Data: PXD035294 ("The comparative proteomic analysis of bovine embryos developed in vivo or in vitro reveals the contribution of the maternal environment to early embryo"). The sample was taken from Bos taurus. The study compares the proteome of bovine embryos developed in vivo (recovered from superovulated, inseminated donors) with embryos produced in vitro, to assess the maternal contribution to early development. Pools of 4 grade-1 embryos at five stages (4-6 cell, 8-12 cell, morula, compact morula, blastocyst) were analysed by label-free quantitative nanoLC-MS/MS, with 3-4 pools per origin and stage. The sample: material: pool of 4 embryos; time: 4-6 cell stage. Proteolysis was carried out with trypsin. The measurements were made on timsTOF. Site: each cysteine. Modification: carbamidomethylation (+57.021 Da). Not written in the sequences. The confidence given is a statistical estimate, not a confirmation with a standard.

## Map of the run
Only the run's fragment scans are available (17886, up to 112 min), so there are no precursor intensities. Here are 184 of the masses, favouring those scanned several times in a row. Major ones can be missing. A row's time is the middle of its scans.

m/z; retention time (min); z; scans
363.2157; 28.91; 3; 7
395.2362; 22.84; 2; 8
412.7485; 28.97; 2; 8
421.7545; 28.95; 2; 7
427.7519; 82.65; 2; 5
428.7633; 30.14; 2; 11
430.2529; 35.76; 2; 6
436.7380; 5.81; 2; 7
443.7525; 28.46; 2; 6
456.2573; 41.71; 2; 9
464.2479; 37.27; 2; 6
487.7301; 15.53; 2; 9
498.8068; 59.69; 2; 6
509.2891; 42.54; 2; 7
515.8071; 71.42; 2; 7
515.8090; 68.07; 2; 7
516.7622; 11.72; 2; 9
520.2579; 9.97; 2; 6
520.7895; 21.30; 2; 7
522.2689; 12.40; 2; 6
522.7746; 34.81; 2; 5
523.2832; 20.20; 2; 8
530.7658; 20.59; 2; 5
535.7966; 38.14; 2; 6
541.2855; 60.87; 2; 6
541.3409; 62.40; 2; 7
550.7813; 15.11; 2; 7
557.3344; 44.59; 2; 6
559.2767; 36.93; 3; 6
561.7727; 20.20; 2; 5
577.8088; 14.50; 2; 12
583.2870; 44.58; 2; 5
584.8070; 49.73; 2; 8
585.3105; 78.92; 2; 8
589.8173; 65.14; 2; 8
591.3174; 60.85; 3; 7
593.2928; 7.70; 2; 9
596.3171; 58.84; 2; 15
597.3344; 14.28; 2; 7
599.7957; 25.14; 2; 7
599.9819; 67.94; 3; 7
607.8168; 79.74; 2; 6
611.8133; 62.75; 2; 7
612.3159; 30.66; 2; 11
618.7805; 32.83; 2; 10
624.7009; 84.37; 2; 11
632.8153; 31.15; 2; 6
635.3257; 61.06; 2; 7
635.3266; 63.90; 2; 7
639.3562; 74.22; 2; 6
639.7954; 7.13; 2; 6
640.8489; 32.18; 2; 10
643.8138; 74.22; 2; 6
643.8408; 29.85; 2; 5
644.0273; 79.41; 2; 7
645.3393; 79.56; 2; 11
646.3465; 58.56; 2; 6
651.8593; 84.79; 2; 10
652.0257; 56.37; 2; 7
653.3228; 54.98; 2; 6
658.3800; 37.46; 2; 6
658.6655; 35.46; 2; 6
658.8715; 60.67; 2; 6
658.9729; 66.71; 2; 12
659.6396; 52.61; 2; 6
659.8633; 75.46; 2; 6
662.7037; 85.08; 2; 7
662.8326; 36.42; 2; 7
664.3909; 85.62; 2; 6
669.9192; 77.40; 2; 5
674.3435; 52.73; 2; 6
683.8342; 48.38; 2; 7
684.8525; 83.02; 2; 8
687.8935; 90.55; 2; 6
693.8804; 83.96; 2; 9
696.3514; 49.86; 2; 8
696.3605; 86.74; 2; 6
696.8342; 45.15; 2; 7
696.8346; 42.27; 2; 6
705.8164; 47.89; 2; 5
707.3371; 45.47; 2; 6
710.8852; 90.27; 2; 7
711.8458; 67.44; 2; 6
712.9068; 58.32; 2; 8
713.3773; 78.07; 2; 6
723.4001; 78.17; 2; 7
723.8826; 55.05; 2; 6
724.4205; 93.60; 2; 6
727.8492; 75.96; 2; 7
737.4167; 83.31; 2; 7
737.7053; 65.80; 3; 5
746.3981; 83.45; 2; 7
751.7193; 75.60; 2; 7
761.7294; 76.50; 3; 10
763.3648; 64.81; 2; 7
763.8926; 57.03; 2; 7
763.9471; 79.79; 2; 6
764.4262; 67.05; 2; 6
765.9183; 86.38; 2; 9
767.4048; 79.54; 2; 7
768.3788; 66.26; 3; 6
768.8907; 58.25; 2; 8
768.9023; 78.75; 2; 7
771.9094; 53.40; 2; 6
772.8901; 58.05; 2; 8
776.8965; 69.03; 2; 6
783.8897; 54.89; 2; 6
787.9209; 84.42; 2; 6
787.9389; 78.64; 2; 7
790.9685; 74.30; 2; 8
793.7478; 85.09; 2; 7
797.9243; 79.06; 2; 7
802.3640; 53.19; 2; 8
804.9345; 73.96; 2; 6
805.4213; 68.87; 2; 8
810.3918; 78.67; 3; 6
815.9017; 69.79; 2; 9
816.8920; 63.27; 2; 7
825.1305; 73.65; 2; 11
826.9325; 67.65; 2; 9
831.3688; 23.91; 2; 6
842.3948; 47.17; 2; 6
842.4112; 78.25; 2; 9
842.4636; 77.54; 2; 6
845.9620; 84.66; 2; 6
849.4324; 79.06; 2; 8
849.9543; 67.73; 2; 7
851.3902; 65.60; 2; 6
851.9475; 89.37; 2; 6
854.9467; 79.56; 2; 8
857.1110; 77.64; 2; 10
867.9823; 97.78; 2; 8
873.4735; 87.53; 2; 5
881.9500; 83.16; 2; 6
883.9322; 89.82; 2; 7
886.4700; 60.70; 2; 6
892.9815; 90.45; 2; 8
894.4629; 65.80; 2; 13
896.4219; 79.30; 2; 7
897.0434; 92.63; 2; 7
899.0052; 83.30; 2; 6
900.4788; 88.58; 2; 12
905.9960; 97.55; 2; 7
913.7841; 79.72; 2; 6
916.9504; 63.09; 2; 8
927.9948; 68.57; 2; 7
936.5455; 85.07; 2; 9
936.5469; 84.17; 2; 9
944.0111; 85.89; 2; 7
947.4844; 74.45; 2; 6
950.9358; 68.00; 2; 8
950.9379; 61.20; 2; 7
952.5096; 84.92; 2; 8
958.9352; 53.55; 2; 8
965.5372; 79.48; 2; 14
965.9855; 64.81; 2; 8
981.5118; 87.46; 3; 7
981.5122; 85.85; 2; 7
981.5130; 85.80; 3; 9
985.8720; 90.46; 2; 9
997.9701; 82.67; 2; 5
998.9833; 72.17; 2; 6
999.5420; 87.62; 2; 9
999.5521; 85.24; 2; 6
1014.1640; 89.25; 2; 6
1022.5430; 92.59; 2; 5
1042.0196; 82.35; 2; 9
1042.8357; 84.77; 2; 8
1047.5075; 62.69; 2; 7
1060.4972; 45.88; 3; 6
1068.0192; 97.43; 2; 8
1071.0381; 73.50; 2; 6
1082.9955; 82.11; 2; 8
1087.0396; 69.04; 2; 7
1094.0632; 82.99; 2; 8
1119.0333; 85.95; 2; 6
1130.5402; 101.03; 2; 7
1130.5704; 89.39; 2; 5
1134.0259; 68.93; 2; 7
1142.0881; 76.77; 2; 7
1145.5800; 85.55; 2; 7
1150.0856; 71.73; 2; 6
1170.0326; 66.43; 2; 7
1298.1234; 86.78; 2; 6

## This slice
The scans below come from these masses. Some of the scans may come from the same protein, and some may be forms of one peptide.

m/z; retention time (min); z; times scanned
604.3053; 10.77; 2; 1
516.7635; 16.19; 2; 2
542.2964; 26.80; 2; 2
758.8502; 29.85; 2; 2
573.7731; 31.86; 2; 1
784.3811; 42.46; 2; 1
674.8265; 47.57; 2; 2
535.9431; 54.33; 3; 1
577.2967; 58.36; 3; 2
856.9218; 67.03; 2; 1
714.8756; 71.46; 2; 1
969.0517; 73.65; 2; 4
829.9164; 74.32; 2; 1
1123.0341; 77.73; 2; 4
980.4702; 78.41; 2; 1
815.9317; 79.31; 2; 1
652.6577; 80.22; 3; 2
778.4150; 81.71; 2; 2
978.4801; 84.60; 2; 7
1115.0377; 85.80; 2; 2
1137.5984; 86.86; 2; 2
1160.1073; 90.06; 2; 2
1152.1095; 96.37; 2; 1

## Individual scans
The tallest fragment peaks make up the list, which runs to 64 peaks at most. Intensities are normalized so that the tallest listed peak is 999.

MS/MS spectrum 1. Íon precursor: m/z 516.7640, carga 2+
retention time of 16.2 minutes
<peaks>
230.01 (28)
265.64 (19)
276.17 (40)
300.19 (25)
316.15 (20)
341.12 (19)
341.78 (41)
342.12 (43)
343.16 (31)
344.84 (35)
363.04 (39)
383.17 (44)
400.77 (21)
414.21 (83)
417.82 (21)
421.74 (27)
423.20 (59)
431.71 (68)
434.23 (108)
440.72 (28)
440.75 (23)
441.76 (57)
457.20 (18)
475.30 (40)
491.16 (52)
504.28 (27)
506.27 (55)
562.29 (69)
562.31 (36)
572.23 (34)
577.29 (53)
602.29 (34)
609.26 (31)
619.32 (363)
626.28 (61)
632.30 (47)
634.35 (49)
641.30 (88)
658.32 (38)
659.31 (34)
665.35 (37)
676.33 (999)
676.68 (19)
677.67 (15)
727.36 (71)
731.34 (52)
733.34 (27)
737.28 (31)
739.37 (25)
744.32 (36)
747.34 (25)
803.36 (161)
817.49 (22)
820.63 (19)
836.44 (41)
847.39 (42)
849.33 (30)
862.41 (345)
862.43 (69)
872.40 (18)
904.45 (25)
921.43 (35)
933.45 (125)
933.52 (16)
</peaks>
Potential peptides: unknown

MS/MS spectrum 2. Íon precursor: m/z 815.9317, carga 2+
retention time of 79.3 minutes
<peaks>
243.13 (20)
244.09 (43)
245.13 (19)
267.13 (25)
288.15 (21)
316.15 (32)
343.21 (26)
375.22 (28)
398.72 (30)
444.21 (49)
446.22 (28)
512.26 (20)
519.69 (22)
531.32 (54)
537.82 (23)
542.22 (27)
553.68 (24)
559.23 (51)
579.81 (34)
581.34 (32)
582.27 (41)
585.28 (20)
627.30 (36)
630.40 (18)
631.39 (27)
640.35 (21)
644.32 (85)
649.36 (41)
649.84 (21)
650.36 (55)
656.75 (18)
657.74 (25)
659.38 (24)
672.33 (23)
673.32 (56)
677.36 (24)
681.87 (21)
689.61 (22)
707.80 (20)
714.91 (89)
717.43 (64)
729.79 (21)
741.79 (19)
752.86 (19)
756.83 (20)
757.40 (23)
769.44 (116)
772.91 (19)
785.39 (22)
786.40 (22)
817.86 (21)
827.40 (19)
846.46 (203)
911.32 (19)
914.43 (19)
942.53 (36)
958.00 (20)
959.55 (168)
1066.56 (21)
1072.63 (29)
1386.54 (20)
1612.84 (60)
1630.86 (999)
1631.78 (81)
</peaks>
Potential peptides:
  SDIQDLLESVRLDK	99%
Fragment assignments: a3 (288.15), b3 (316.15), internal SVR (343.21), y3 (375.22), b4 (444.21), y4 (531.32), b5 (559.23), y5 (630.40), a6 (644.32), y11-H2O++ (649.36), y11-NH3++ (649.84), b6 (672.33), y12++ (714.91), y6 (717.43), b7 (785.39), b7 13C (786.40), y7 (846.46), b8 (914.43), y8-NH3 (942.53), y8 (959.55), y9 (1072.63), precursor (1630.86)

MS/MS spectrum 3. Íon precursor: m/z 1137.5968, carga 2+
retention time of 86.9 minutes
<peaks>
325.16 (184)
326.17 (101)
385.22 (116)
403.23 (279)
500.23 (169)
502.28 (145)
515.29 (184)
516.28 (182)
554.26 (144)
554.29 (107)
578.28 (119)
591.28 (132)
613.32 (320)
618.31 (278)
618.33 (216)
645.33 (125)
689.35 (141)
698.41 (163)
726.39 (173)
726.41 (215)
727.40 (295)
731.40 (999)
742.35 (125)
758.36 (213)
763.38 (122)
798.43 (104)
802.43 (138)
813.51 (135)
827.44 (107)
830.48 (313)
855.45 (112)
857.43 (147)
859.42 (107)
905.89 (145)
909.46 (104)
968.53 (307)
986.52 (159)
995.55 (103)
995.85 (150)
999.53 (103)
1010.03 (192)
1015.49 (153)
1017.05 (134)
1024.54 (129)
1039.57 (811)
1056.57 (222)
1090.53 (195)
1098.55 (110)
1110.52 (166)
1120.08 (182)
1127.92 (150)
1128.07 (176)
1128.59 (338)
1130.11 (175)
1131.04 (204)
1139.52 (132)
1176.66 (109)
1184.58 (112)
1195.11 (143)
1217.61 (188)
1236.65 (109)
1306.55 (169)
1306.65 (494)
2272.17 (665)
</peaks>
Potential peptides:
  EIEQLIELANYQVLSQQQK	95%
Fragment assignments: y3-H2O (385.22), y3 (403.23), b4 (500.23), b5 (613.32), y5 (618.31), y11-NH3++ (645.33), a6 (698.41), b6 (726.41), y6 (731.40), y7 (830.48), b7 (855.45), b8 (968.53), b9 (1039.57), precursor-H2O++ (1128.59), y10-H2O (1217.61), y11 (1306.65)

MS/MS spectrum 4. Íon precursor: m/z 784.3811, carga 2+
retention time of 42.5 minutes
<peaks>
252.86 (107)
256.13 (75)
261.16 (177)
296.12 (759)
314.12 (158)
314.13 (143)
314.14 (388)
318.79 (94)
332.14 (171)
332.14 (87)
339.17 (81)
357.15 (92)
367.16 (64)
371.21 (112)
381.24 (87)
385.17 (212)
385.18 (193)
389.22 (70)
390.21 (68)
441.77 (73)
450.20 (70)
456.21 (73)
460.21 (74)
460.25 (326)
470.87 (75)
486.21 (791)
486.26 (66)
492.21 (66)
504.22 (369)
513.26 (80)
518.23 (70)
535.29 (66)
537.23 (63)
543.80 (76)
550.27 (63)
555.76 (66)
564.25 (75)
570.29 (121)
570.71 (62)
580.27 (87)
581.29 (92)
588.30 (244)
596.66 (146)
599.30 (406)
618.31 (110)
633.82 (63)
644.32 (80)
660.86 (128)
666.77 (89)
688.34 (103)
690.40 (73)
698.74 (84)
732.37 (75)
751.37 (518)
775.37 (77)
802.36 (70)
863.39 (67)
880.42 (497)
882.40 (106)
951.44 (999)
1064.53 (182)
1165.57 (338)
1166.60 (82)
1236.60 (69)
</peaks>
Potential peptides:
  [+42.0106]-STTATIAEYQAQNK	99%
Fragment assignments: y2 (261.16), b3-H2O (314.14), b3 (332.14), b4-H2O (385.17), y3 (389.22), y4 (460.25), b5-H2O (486.21), b5 (504.22), y5 (588.30), b6-H2O (599.30), b7 (688.34), y6 (751.37), precursor-H2O++ (775.37), y7-NH3 (863.39), y7 (880.42), y8 (951.44), y9 (1064.53), y10 (1165.57), y11 (1236.60)

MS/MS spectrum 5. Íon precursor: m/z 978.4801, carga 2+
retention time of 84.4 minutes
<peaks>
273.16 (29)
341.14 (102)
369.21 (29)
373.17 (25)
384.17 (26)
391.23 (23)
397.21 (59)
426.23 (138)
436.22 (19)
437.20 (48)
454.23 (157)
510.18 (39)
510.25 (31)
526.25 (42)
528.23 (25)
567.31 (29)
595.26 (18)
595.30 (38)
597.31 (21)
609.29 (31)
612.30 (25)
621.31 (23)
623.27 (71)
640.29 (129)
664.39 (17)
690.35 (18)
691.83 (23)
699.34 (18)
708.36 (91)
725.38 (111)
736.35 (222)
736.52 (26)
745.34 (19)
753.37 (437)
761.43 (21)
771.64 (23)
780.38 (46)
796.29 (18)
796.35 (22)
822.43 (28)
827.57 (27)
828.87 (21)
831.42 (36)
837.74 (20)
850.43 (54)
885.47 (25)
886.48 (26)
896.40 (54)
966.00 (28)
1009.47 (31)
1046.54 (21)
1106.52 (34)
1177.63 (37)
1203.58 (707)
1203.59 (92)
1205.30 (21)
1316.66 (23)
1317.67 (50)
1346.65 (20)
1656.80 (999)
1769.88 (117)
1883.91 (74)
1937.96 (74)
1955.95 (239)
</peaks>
Potential peptides:
  DAIPENLPPLTADFAEDK	99%
Fragment assignments: internal PEN (341.14), y3-H2O (373.17), b4 (397.21), internal IPEN (454.23), b5 (526.25), internal PPLTAD (595.30), y5 (609.29), a6 (612.30), b6-NH3 (623.27), b6 (640.29), a7 (725.38), b7-NH3 (736.35), b7 (753.37), y14++ (780.38), a8 (822.43), b8 (850.43), y8 (896.40), y9 (1009.47), y10 (1106.52), y11 (1203.59), y12 (1316.66), y15 (1656.80), y16 (1769.88), precursor (1955.95)

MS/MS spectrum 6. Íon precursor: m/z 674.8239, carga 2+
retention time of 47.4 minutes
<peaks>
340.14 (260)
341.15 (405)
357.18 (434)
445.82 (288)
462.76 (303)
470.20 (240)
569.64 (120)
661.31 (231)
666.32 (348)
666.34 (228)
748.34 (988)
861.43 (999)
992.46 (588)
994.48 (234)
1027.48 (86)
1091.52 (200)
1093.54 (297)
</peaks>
Potential peptides:
  QEVMISDLEER	99%
Fragment assignments: b3-NH3 (340.14), b3 (357.18), b4-H2O (470.20), y5 (661.31), precursor-NH3++ (666.32), y6 (748.34), y7 (861.43), y8 (992.46), b9-H2O (1027.48), y9 (1091.52)

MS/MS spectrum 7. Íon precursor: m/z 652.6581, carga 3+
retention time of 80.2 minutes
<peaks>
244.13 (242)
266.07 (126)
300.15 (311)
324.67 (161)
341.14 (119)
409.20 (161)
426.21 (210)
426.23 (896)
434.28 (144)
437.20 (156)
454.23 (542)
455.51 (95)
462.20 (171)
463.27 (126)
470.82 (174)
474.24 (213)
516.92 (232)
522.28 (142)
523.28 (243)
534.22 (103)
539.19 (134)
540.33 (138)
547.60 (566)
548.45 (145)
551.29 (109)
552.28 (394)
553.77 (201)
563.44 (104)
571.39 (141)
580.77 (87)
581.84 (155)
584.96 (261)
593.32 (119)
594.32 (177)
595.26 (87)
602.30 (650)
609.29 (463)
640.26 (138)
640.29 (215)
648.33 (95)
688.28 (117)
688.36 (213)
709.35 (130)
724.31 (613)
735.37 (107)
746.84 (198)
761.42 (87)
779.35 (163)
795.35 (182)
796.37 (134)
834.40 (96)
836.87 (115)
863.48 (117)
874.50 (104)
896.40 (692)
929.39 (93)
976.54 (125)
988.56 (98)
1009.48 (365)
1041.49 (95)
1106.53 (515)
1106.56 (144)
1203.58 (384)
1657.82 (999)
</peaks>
The same neutral mass as scan 5, in a different charge state, but 4 min earlier. The peaks in common include that scan's b6, y5, y8, y9, y10 and y11.
Potential peptides:
  DAIPENLPPLTADFAEDK	99%
Fragment assignments: y2-H2O (244.13), b3 (300.15), internal PEN (341.14), internal IPEN (454.23), y10++ (553.77), y11++ (602.30), y5 (609.29), b6 (640.29), internal PENLPP (648.33), y6 (724.31), b7-H2O (735.37), y7 (795.35), y8 (896.40), y9 (1009.48), y10 (1106.53), y11 (1203.58)

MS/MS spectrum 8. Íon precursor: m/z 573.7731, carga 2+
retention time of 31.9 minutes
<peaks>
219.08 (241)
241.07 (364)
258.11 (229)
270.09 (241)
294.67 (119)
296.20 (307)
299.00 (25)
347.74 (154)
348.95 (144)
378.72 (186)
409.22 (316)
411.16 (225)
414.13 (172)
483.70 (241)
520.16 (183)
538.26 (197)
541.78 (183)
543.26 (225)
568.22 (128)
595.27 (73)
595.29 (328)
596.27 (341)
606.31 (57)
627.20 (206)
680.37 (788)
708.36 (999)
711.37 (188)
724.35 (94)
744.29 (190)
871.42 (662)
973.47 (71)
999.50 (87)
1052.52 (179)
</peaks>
Potential peptides:
  SAHIEGLYQE	99%
Fragment assignments: y2-H2O (258.11), b4 (409.22), b5 (538.26), b6 (595.29), a7 (680.37), b7 (708.36), b8 (871.42), b9 (999.50)

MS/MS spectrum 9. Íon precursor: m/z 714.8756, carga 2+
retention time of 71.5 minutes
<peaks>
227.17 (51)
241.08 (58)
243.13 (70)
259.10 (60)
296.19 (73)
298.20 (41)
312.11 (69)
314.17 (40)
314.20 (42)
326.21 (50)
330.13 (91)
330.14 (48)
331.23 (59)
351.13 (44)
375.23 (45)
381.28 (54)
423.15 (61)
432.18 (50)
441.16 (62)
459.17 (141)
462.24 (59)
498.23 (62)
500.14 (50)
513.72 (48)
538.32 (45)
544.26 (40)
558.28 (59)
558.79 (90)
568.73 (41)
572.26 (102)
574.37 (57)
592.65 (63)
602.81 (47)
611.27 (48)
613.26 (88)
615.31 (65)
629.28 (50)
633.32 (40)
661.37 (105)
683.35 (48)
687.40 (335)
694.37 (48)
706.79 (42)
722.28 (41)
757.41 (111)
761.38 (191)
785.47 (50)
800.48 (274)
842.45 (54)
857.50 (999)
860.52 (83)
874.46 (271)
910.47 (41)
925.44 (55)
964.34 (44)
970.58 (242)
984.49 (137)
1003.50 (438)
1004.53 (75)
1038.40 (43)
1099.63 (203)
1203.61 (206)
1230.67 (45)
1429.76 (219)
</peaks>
Potential peptides:
  EAEELGLNLEALK	99%
Fragment assignments: internal LEA (314.17), y3-NH3 (314.20), b3 (330.13), y3 (331.23), b4-H2O (441.16), b4 (459.17), a5 (544.26), b5 (572.26), b6-H2O (611.27), b6 (629.28), y6 (687.40), y7 (800.48), y8 (857.50), y9 (970.58), y10 (1099.63)
Probable second peptide in the scan: LLSLELQEELSR, 2+, precursor 715.40. Ions: b2 (227.17), y5 (633.32), y6 (761.38), y7 (874.46), y10 (1203.61)

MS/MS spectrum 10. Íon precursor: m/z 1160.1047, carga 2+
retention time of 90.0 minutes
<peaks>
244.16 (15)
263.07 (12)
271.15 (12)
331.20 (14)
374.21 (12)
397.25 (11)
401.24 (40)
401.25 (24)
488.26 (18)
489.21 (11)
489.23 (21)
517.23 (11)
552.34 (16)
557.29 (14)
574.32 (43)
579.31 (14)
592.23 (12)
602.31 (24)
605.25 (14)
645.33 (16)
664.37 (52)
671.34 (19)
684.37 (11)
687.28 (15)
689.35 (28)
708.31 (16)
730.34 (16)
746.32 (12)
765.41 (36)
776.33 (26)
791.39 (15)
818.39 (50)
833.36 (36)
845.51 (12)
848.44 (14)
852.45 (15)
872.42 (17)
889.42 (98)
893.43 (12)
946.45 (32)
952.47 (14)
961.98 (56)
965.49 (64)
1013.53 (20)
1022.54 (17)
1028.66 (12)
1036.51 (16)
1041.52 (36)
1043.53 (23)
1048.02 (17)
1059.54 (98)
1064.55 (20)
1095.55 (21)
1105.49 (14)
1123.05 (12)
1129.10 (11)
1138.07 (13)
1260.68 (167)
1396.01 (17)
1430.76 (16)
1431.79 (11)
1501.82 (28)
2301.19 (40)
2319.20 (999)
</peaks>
Potential peptides:
  LIDM[+15.9949]LSEAGLPVVEATSFVSPK	99%
Fragment assignments: y2 (244.16), y3 (331.20), b4 (489.23), a5 (574.32), b5 (602.31), y6 (664.37), b6-H2O (671.34), b6 (689.35), y7 (765.41), b7 (818.39), b8 (889.42), b9 (946.45), y9 (965.49), b10-H2O (1041.52), b10 (1059.54), y10 (1064.55), y12 (1260.68), y14 (1430.76), y15 (1501.82), precursor (2319.20)

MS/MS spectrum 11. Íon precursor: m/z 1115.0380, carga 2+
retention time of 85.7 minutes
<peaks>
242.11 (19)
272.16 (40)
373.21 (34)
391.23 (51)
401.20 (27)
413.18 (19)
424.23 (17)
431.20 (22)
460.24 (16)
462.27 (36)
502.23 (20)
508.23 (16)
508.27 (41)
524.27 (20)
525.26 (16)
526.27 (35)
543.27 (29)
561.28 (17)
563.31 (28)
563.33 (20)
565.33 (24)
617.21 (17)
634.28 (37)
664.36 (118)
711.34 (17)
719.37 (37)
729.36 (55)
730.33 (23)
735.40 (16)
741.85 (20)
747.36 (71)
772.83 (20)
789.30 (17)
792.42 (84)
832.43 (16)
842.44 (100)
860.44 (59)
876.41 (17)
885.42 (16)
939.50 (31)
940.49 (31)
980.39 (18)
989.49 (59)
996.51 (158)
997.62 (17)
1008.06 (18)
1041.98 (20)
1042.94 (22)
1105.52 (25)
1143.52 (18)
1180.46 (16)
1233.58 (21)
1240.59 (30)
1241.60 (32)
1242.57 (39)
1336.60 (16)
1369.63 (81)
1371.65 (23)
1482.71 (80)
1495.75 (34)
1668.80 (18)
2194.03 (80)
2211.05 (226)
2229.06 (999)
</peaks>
Potential peptides:
  LSATSTWLEDEGFGATTAMLK	99%
Fragment assignments: b3 (272.16), b4 (373.21), y3 (391.23), b5 (460.24), y4 (462.27), b6-H2O (543.27), b6 (561.28), y5 (563.33), y6 (664.36), a7 (719.37), b7-H2O (729.36), y7 (735.40), y14++ (741.85), b7 (747.36), y8 (792.42), b8-H2O (842.44), b8 (860.44), y16-H2O++ (876.41), y16++ (885.42), y9 (939.50), b9 (989.49), y10 (996.51), b11 (1233.58), y12 (1240.59), y12 13C (1241.60), y13 (1369.63), y14 (1482.71), y15 (1668.80), precursor (2229.06)

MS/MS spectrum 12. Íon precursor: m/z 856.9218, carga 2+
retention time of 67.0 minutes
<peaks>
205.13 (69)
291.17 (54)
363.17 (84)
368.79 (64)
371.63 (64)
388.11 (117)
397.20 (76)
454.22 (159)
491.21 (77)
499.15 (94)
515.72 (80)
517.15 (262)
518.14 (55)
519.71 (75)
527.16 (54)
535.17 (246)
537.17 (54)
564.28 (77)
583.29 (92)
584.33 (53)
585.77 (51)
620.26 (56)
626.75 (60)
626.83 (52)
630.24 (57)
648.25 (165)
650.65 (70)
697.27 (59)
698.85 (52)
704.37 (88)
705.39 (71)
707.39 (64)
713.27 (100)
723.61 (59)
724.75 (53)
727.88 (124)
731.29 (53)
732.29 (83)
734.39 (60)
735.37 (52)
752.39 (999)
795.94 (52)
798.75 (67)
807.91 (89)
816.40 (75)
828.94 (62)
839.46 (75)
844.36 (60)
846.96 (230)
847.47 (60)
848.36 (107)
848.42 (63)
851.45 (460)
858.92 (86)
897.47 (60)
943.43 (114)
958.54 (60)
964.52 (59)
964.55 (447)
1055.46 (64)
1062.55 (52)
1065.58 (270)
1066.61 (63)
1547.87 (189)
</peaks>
Potential peptides:
  EEM[+15.9949]ELTLVGLQYSGK	99%
Fragment assignments: y3 (291.17), b3-H2O (388.11), y4 (454.22), internal M[+15.9949]ELT (491.21), b4-H2O (517.15), b4 (535.17), y5-H2O (564.28), b5-H2O (630.24), b5 (648.25), y13++ (727.88), b6-H2O (731.29), y7-H2O (734.39), y7-NH3 (735.37), y7 (752.39), b7-H2O (844.36), precursor-NH3++ (848.42), y8 (851.45), b8-H2O (943.43), y9 (964.55), y10 (1065.58)

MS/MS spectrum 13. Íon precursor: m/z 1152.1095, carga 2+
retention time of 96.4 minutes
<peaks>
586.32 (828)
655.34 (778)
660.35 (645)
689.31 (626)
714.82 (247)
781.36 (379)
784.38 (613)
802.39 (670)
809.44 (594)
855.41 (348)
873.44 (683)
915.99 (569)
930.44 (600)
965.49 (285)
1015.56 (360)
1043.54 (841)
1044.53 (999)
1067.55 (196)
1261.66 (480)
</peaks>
Compared with scan 10, this peptide measures about 15.99 Da lighter. Shared peaks include that scan's y9. Moved by the same mass: scan 10's b5 to 586.32, b7 to 802.39, b8 to 873.44, b9 to 930.44, b10 to 1043.54.
Potential peptides:
  LIDMLSEAGLPVVEATSFVSPK	90%
Fragment assignments: b5 (586.32), b6-H2O (655.34), b7-H2O (784.38), b7 (802.39), b8-H2O (855.41), b8 (873.44), y18++ (915.99), b9 (930.44), y9 (965.49), b10 (1043.54), b10 13C (1044.53)

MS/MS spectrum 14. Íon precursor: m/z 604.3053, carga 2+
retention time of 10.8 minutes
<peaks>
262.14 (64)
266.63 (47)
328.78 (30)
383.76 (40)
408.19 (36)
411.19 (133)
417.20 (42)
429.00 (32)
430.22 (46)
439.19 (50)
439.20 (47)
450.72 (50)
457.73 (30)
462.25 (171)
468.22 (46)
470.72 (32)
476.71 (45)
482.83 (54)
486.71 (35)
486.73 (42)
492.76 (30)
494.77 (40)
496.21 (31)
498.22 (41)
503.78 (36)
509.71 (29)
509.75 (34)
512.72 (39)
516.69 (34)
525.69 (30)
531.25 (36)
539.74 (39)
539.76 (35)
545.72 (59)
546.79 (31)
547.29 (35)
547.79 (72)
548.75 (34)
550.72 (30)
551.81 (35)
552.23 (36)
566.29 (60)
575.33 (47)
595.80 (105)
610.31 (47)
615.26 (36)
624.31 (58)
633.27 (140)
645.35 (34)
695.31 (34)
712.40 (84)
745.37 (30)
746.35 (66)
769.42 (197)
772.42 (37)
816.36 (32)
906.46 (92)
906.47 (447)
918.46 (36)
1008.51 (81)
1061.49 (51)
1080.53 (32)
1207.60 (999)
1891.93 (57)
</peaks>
Potential peptides:
  DSVHGHISLDK	99%
Fragment assignments: y2 (262.14), b8-H2O++ (408.19), a4 (411.19), b8++ (417.20), b4 (439.20), y4 (462.25), a5 (468.22), b5 (496.21), b10++ (531.25), y10++ (546.79), y10++ 13C (547.29), y5 (575.33), precursor-NH3++ (595.80), b6-H2O (615.26), b6 (633.27), y6 (712.40), b7 (746.35), y7 (769.42), y8 (906.47), b10 (1061.49), precursor (1207.60)

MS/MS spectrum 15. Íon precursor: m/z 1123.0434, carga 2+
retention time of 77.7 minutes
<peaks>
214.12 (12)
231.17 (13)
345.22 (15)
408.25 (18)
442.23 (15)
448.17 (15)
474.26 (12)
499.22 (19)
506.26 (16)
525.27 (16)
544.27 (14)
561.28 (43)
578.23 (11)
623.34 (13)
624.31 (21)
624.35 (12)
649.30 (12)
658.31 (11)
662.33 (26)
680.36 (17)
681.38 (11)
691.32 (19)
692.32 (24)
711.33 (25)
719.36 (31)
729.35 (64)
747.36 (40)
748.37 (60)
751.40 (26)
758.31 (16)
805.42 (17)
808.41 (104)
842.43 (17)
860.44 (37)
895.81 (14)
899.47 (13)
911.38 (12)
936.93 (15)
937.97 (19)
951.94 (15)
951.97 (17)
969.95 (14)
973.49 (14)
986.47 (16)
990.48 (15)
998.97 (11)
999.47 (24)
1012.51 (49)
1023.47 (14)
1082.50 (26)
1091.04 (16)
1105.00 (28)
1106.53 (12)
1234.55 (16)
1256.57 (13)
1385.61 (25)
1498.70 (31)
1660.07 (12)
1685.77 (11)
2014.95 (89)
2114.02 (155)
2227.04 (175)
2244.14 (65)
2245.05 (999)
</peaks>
Relative to scan 11, the neutral mass is about 16.01 Da heavier. Shared peaks include that scan's b6, b7 and b8. Shifted by that mass: that scan's y6 to 680.36, y7 to 751.40, y8 to 808.41, y10 to 1012.51, y12 to 1256.57.
Potential peptides:
  LSATSTWLEDEGFGATTAM[+15.9949]LK	90%
Fragment assignments: b5-H2O (442.23), b6 (561.28), y6 (680.36), a7 (719.36), b7-H2O (729.35), b7 (747.36), y7 (751.40), y8 (808.41), b8-H2O (842.43), b8 (860.44), y17++ (936.93), y10 (1012.51), precursor-CH4SO++ (1091.04), y12 (1256.57), y13 (1385.61), y14 (1498.70), precursor (2245.05)

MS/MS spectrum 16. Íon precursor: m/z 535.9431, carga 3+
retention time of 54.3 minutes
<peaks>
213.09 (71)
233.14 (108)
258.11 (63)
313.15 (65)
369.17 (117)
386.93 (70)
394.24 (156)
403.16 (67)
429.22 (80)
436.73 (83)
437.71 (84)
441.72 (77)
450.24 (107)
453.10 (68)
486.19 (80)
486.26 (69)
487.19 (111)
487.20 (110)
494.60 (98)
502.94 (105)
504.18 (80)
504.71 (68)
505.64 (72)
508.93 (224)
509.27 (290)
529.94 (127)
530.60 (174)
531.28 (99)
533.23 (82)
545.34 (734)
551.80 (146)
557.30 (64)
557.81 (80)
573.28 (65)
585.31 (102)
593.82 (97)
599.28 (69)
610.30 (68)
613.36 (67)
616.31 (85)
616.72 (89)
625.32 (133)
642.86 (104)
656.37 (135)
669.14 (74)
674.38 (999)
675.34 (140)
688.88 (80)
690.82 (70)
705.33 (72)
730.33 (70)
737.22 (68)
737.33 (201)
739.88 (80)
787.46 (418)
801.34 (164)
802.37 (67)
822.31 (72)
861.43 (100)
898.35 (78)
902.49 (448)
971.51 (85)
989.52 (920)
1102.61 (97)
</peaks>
Potential peptides:
  QEVM[+15.9949]ISDLEERLK	99%
Fragment assignments: b2 (258.11), y6++ (394.24), y8-H2O++ (486.26), b4-NH3 (487.19), internal DLEE (487.20), precursor-H2O+++ (529.94), y4 (545.34), y9++ (551.80), b5-H2O (599.28), y10-H2O++ (616.31), y10++ (625.32), y5-H2O (656.37), y5 (674.38), y6 (787.46), b7-H2O (801.34), y7 (902.49), y8-H2O (971.51), y8 (989.52), y9 (1102.61)

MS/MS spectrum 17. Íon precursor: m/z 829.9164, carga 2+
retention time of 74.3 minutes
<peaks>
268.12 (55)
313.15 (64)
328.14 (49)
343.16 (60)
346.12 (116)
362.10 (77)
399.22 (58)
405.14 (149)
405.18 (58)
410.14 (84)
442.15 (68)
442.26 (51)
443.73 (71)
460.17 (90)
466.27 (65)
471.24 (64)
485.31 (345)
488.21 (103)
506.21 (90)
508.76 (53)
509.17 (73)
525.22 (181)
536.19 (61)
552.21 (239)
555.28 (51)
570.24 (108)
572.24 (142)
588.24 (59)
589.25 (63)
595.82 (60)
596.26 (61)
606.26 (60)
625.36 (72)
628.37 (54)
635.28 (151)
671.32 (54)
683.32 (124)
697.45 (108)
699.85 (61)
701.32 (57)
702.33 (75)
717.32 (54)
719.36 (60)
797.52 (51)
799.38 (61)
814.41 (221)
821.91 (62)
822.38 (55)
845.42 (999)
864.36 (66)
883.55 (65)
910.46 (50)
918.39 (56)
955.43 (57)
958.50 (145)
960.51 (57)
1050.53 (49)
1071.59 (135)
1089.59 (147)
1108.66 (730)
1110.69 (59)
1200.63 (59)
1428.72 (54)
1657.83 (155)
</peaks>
Potential peptides:
  ETDLELLPLTEEEK	99%
Fragment assignments: b3 (346.12), y8-NH3++ (471.24), b5-H2O (570.24), b5 (588.24), y5 (635.28), b6-H2O (683.32), b6 (701.32), b7 (814.41), y7 (845.42), y8 (958.50), y9 (1071.59), y10 (1200.63), y12 (1428.72)

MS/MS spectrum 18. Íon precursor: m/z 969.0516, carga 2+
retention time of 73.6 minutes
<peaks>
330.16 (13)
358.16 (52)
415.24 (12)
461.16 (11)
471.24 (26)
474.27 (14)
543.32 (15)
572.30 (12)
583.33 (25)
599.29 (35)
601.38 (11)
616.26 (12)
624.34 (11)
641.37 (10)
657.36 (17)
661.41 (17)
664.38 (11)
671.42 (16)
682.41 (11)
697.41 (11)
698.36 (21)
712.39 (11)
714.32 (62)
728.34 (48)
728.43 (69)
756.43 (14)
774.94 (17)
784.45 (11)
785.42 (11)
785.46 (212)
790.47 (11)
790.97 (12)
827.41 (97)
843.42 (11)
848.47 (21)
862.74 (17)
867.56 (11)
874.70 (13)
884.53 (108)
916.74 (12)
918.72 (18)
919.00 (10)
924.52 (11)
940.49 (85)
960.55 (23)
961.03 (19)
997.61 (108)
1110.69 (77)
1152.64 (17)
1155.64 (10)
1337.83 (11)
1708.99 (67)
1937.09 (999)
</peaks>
Potential peptides:
  LDEIEQVILVGGATRVPK	99%
Fragment assignments: a3 (330.16), b3 (358.16), b4 (471.24), y6 (671.42), b6 (728.34), y7 (728.43), y8 (785.46), y15++ (790.47), y15++ 13C (790.97), b7 (827.41), y9 (884.53), b8 (940.49), precursor-NH3++ (960.55), y10 (997.61), y11 (1110.69), b10 (1152.64), y13 (1337.83), y16 (1708.99), precursor (1937.09)

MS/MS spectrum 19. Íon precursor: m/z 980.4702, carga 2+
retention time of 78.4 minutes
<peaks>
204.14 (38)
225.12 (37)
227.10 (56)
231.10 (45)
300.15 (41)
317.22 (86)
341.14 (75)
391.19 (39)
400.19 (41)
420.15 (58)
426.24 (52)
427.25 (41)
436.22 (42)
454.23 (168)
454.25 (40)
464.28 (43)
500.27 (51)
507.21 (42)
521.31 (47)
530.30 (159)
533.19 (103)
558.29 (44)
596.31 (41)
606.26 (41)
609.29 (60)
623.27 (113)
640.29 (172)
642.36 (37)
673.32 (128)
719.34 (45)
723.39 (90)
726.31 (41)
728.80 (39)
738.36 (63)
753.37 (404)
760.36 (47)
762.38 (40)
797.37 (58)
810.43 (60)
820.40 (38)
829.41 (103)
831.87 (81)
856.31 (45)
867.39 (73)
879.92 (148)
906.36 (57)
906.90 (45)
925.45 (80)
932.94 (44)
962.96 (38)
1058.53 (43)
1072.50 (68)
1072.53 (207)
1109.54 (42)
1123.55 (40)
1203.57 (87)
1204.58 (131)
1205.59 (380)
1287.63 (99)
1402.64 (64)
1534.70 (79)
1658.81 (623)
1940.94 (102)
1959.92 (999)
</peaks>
Potential peptides:
  LLAEMDSQFDSTTGFLGK	99%
Fragment assignments: y2 (204.14), y3 (317.22), b4 (427.25), y9-H2O++ (454.23), y4 (464.28), y5 (521.31), b5 (558.29), b6 (673.32), y7 (723.39), b7 (760.36), y8 (810.43), y15++ (831.87), y16++ (867.39), y9 (925.45), y10 (1072.53), y12 (1287.63), y13 (1402.64), precursor (1959.92)

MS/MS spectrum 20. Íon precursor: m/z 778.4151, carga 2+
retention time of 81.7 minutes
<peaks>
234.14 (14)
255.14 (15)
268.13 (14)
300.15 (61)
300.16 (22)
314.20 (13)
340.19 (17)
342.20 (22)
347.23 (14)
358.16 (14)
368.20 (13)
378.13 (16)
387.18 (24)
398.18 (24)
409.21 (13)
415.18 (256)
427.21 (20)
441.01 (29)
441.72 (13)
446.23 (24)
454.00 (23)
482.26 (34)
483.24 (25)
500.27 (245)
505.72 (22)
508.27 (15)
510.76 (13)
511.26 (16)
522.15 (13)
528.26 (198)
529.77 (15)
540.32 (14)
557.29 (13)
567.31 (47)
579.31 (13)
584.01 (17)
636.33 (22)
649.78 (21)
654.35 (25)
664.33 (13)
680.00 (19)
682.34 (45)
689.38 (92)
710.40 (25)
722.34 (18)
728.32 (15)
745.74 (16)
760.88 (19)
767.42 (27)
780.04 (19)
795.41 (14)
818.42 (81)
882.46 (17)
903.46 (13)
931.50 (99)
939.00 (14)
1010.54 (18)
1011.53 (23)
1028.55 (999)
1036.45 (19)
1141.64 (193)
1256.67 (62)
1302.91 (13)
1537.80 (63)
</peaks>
Potential peptides:
  GELDLPLENLDLSK	99%
Fragment assignments: b3 (300.16), internal PLE (340.19), y3 (347.23), internal ELD (358.16), a4 (387.18), b4 (415.18), a5 (500.27), b5 (528.26), internal PLENL (567.31), internal PLENLD (682.34), y6 (689.38), y7 (818.42), y8 (931.50), y9-H2O (1010.54), y9-NH3 (1011.53), y9 (1028.55), y10 (1141.64), y11 (1256.67)

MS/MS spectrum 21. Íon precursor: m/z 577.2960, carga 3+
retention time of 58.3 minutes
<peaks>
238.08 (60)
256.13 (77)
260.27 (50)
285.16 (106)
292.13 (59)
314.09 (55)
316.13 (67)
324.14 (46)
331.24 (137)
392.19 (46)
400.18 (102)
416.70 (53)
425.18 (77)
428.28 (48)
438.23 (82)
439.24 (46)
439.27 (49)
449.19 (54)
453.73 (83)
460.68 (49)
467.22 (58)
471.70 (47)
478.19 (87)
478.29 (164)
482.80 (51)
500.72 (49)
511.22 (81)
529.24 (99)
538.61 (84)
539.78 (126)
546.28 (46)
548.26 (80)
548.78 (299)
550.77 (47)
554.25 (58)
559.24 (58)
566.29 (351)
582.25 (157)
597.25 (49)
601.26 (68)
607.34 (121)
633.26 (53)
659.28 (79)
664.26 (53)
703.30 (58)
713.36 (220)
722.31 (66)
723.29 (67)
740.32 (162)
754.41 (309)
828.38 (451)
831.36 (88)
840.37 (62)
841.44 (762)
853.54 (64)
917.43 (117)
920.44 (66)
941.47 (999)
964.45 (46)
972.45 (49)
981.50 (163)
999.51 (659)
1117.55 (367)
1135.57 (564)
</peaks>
Potential peptides: not identified

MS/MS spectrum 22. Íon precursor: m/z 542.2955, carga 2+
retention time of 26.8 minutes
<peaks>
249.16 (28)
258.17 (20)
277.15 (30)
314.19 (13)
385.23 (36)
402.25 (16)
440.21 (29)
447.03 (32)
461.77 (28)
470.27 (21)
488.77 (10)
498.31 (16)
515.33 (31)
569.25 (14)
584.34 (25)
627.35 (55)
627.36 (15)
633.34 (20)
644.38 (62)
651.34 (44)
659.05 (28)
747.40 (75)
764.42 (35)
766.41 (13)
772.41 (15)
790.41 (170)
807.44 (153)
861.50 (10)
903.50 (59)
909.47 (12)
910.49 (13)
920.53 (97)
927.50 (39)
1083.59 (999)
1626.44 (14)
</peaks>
Potential peptides:
  YLYEIARR	50%
  YIYEIARR	50%
Fragment assignments for the leading candidate: a2 (249.16), y4++ (258.17), b2 (277.15), y2-NH3 (314.19), y3-NH3 (385.23), y3 (402.25), b3 (440.21), y4-NH3 (498.31), y4 (515.33), b4 (569.25), y5-NH3 (627.36), y5 (644.38), y6-NH3 (790.41), y6 (807.44), y7-NH3 (903.50), b7 (909.47), y7 (920.53), precursor (1083.59)

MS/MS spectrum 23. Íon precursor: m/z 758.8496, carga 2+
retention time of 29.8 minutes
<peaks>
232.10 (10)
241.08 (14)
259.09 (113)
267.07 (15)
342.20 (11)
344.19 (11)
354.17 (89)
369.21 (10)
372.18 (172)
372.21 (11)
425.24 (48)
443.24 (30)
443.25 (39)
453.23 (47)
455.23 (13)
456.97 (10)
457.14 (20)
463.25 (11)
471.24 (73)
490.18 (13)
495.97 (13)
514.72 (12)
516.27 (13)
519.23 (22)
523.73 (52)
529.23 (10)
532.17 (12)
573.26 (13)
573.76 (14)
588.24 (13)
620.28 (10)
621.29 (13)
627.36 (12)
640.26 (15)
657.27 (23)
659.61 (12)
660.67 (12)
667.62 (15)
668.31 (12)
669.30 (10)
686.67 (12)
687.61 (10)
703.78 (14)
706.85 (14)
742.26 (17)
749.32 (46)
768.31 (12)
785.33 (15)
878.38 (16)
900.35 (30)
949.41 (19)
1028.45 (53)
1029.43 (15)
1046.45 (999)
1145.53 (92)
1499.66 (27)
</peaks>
Potential peptides:
  EELVPAEETEQDK	99%
Fragment assignments: b2-H2O (241.08), b2 (259.09), internal ELV (342.20), b3-H2O (354.17), b3 (372.18), b4-H2O (453.23), b4 (471.24), y9-H2O++ (514.72), y4 (519.23), y9++ (523.73), y10++ (573.26), y5 (620.28), y11-NH3++ (621.29), internal PAEETE (657.27), y6 (749.32), y7 (878.38), y8 (949.41), y9-H2O (1028.45), y9-NH3 (1029.43), y9 (1046.45), y10 (1145.53)

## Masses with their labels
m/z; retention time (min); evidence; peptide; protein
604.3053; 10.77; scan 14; DSVHGHISLDK; OTUD4
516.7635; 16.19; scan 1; no label; -
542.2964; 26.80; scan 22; YLYEIARR (I or L uncertain); ALB (or a close relative)
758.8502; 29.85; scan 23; EELVPAEETEQDK; ITPR1
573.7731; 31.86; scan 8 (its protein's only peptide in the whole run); SAHIEGLYQE; LDAF1 (rests on one peptide)
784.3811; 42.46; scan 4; [+42.0106]-STTATIAEYQAQNK; MOSPD2
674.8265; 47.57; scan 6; QEVMISDLEER; MYH10
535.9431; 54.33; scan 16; QEVM[+15.9949]ISDLEERLK; MYH10
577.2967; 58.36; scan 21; no label; -
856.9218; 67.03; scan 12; EEM[+15.9949]ELTLVGLQYSGK; ARL8B
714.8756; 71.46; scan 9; EAEELGLNLEALK; CENPE
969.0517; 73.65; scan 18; LDEIEQVILVGGATRVPK; HYOU1
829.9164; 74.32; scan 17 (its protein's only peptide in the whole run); ETDLELLPLTEEEK; SKA2 (rests on one peptide)
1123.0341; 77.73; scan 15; LSATSTWLEDEGFGATTAM[+15.9949]LK; HYOU1
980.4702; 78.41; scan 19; LLAEMDSQFDSTTGFLGK; BET1
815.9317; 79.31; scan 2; SDIQDLLESVRLDK; SPECC1L
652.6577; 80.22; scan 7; DAIPENLPPLTADFAEDK; ALB
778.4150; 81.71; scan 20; GELDLPLENLDLSK; OTUD4
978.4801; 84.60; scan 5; DAIPENLPPLTADFAEDK; ALB
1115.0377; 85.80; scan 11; LSATSTWLEDEGFGATTAMLK; HYOU1
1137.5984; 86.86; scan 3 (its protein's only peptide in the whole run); EIEQLIELANYQVLSQQQK; SLC8A1 (rests on one peptide)
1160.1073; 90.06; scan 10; LIDM[+15.9949]LSEAGLPVVEATSFVSPK; HMGCL
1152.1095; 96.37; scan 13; LIDMLSEAGLPVVEATSFVSPK; HMGCL

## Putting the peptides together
- Scans 5, 7 and 22: 2 peptides of Albumin (ALB, P02769). These scans cover residues 161-168 and 319-336 of its 607 residues. 1 of the peptides could also come from a close relative.
- Scans 6 and 16: 2 peptides of Myosin-10 (MYH10, Q27991). These scans cover residues 1032-1044 of its 1976 residues.
- Scans 11, 15 and 18: 2 peptides of Hypoxia up-regulated protein 1 (HYOU1, A0A3Q1MJM1). These scans cover residues 421-438 and 822-842 of its 1049 residues.
- Scans 14 and 20: 2 peptides of OTU domain-containing protein 4 (OTUD4, E1BN58). These scans cover residues 514-524 and 886-899 of its 1109 residues.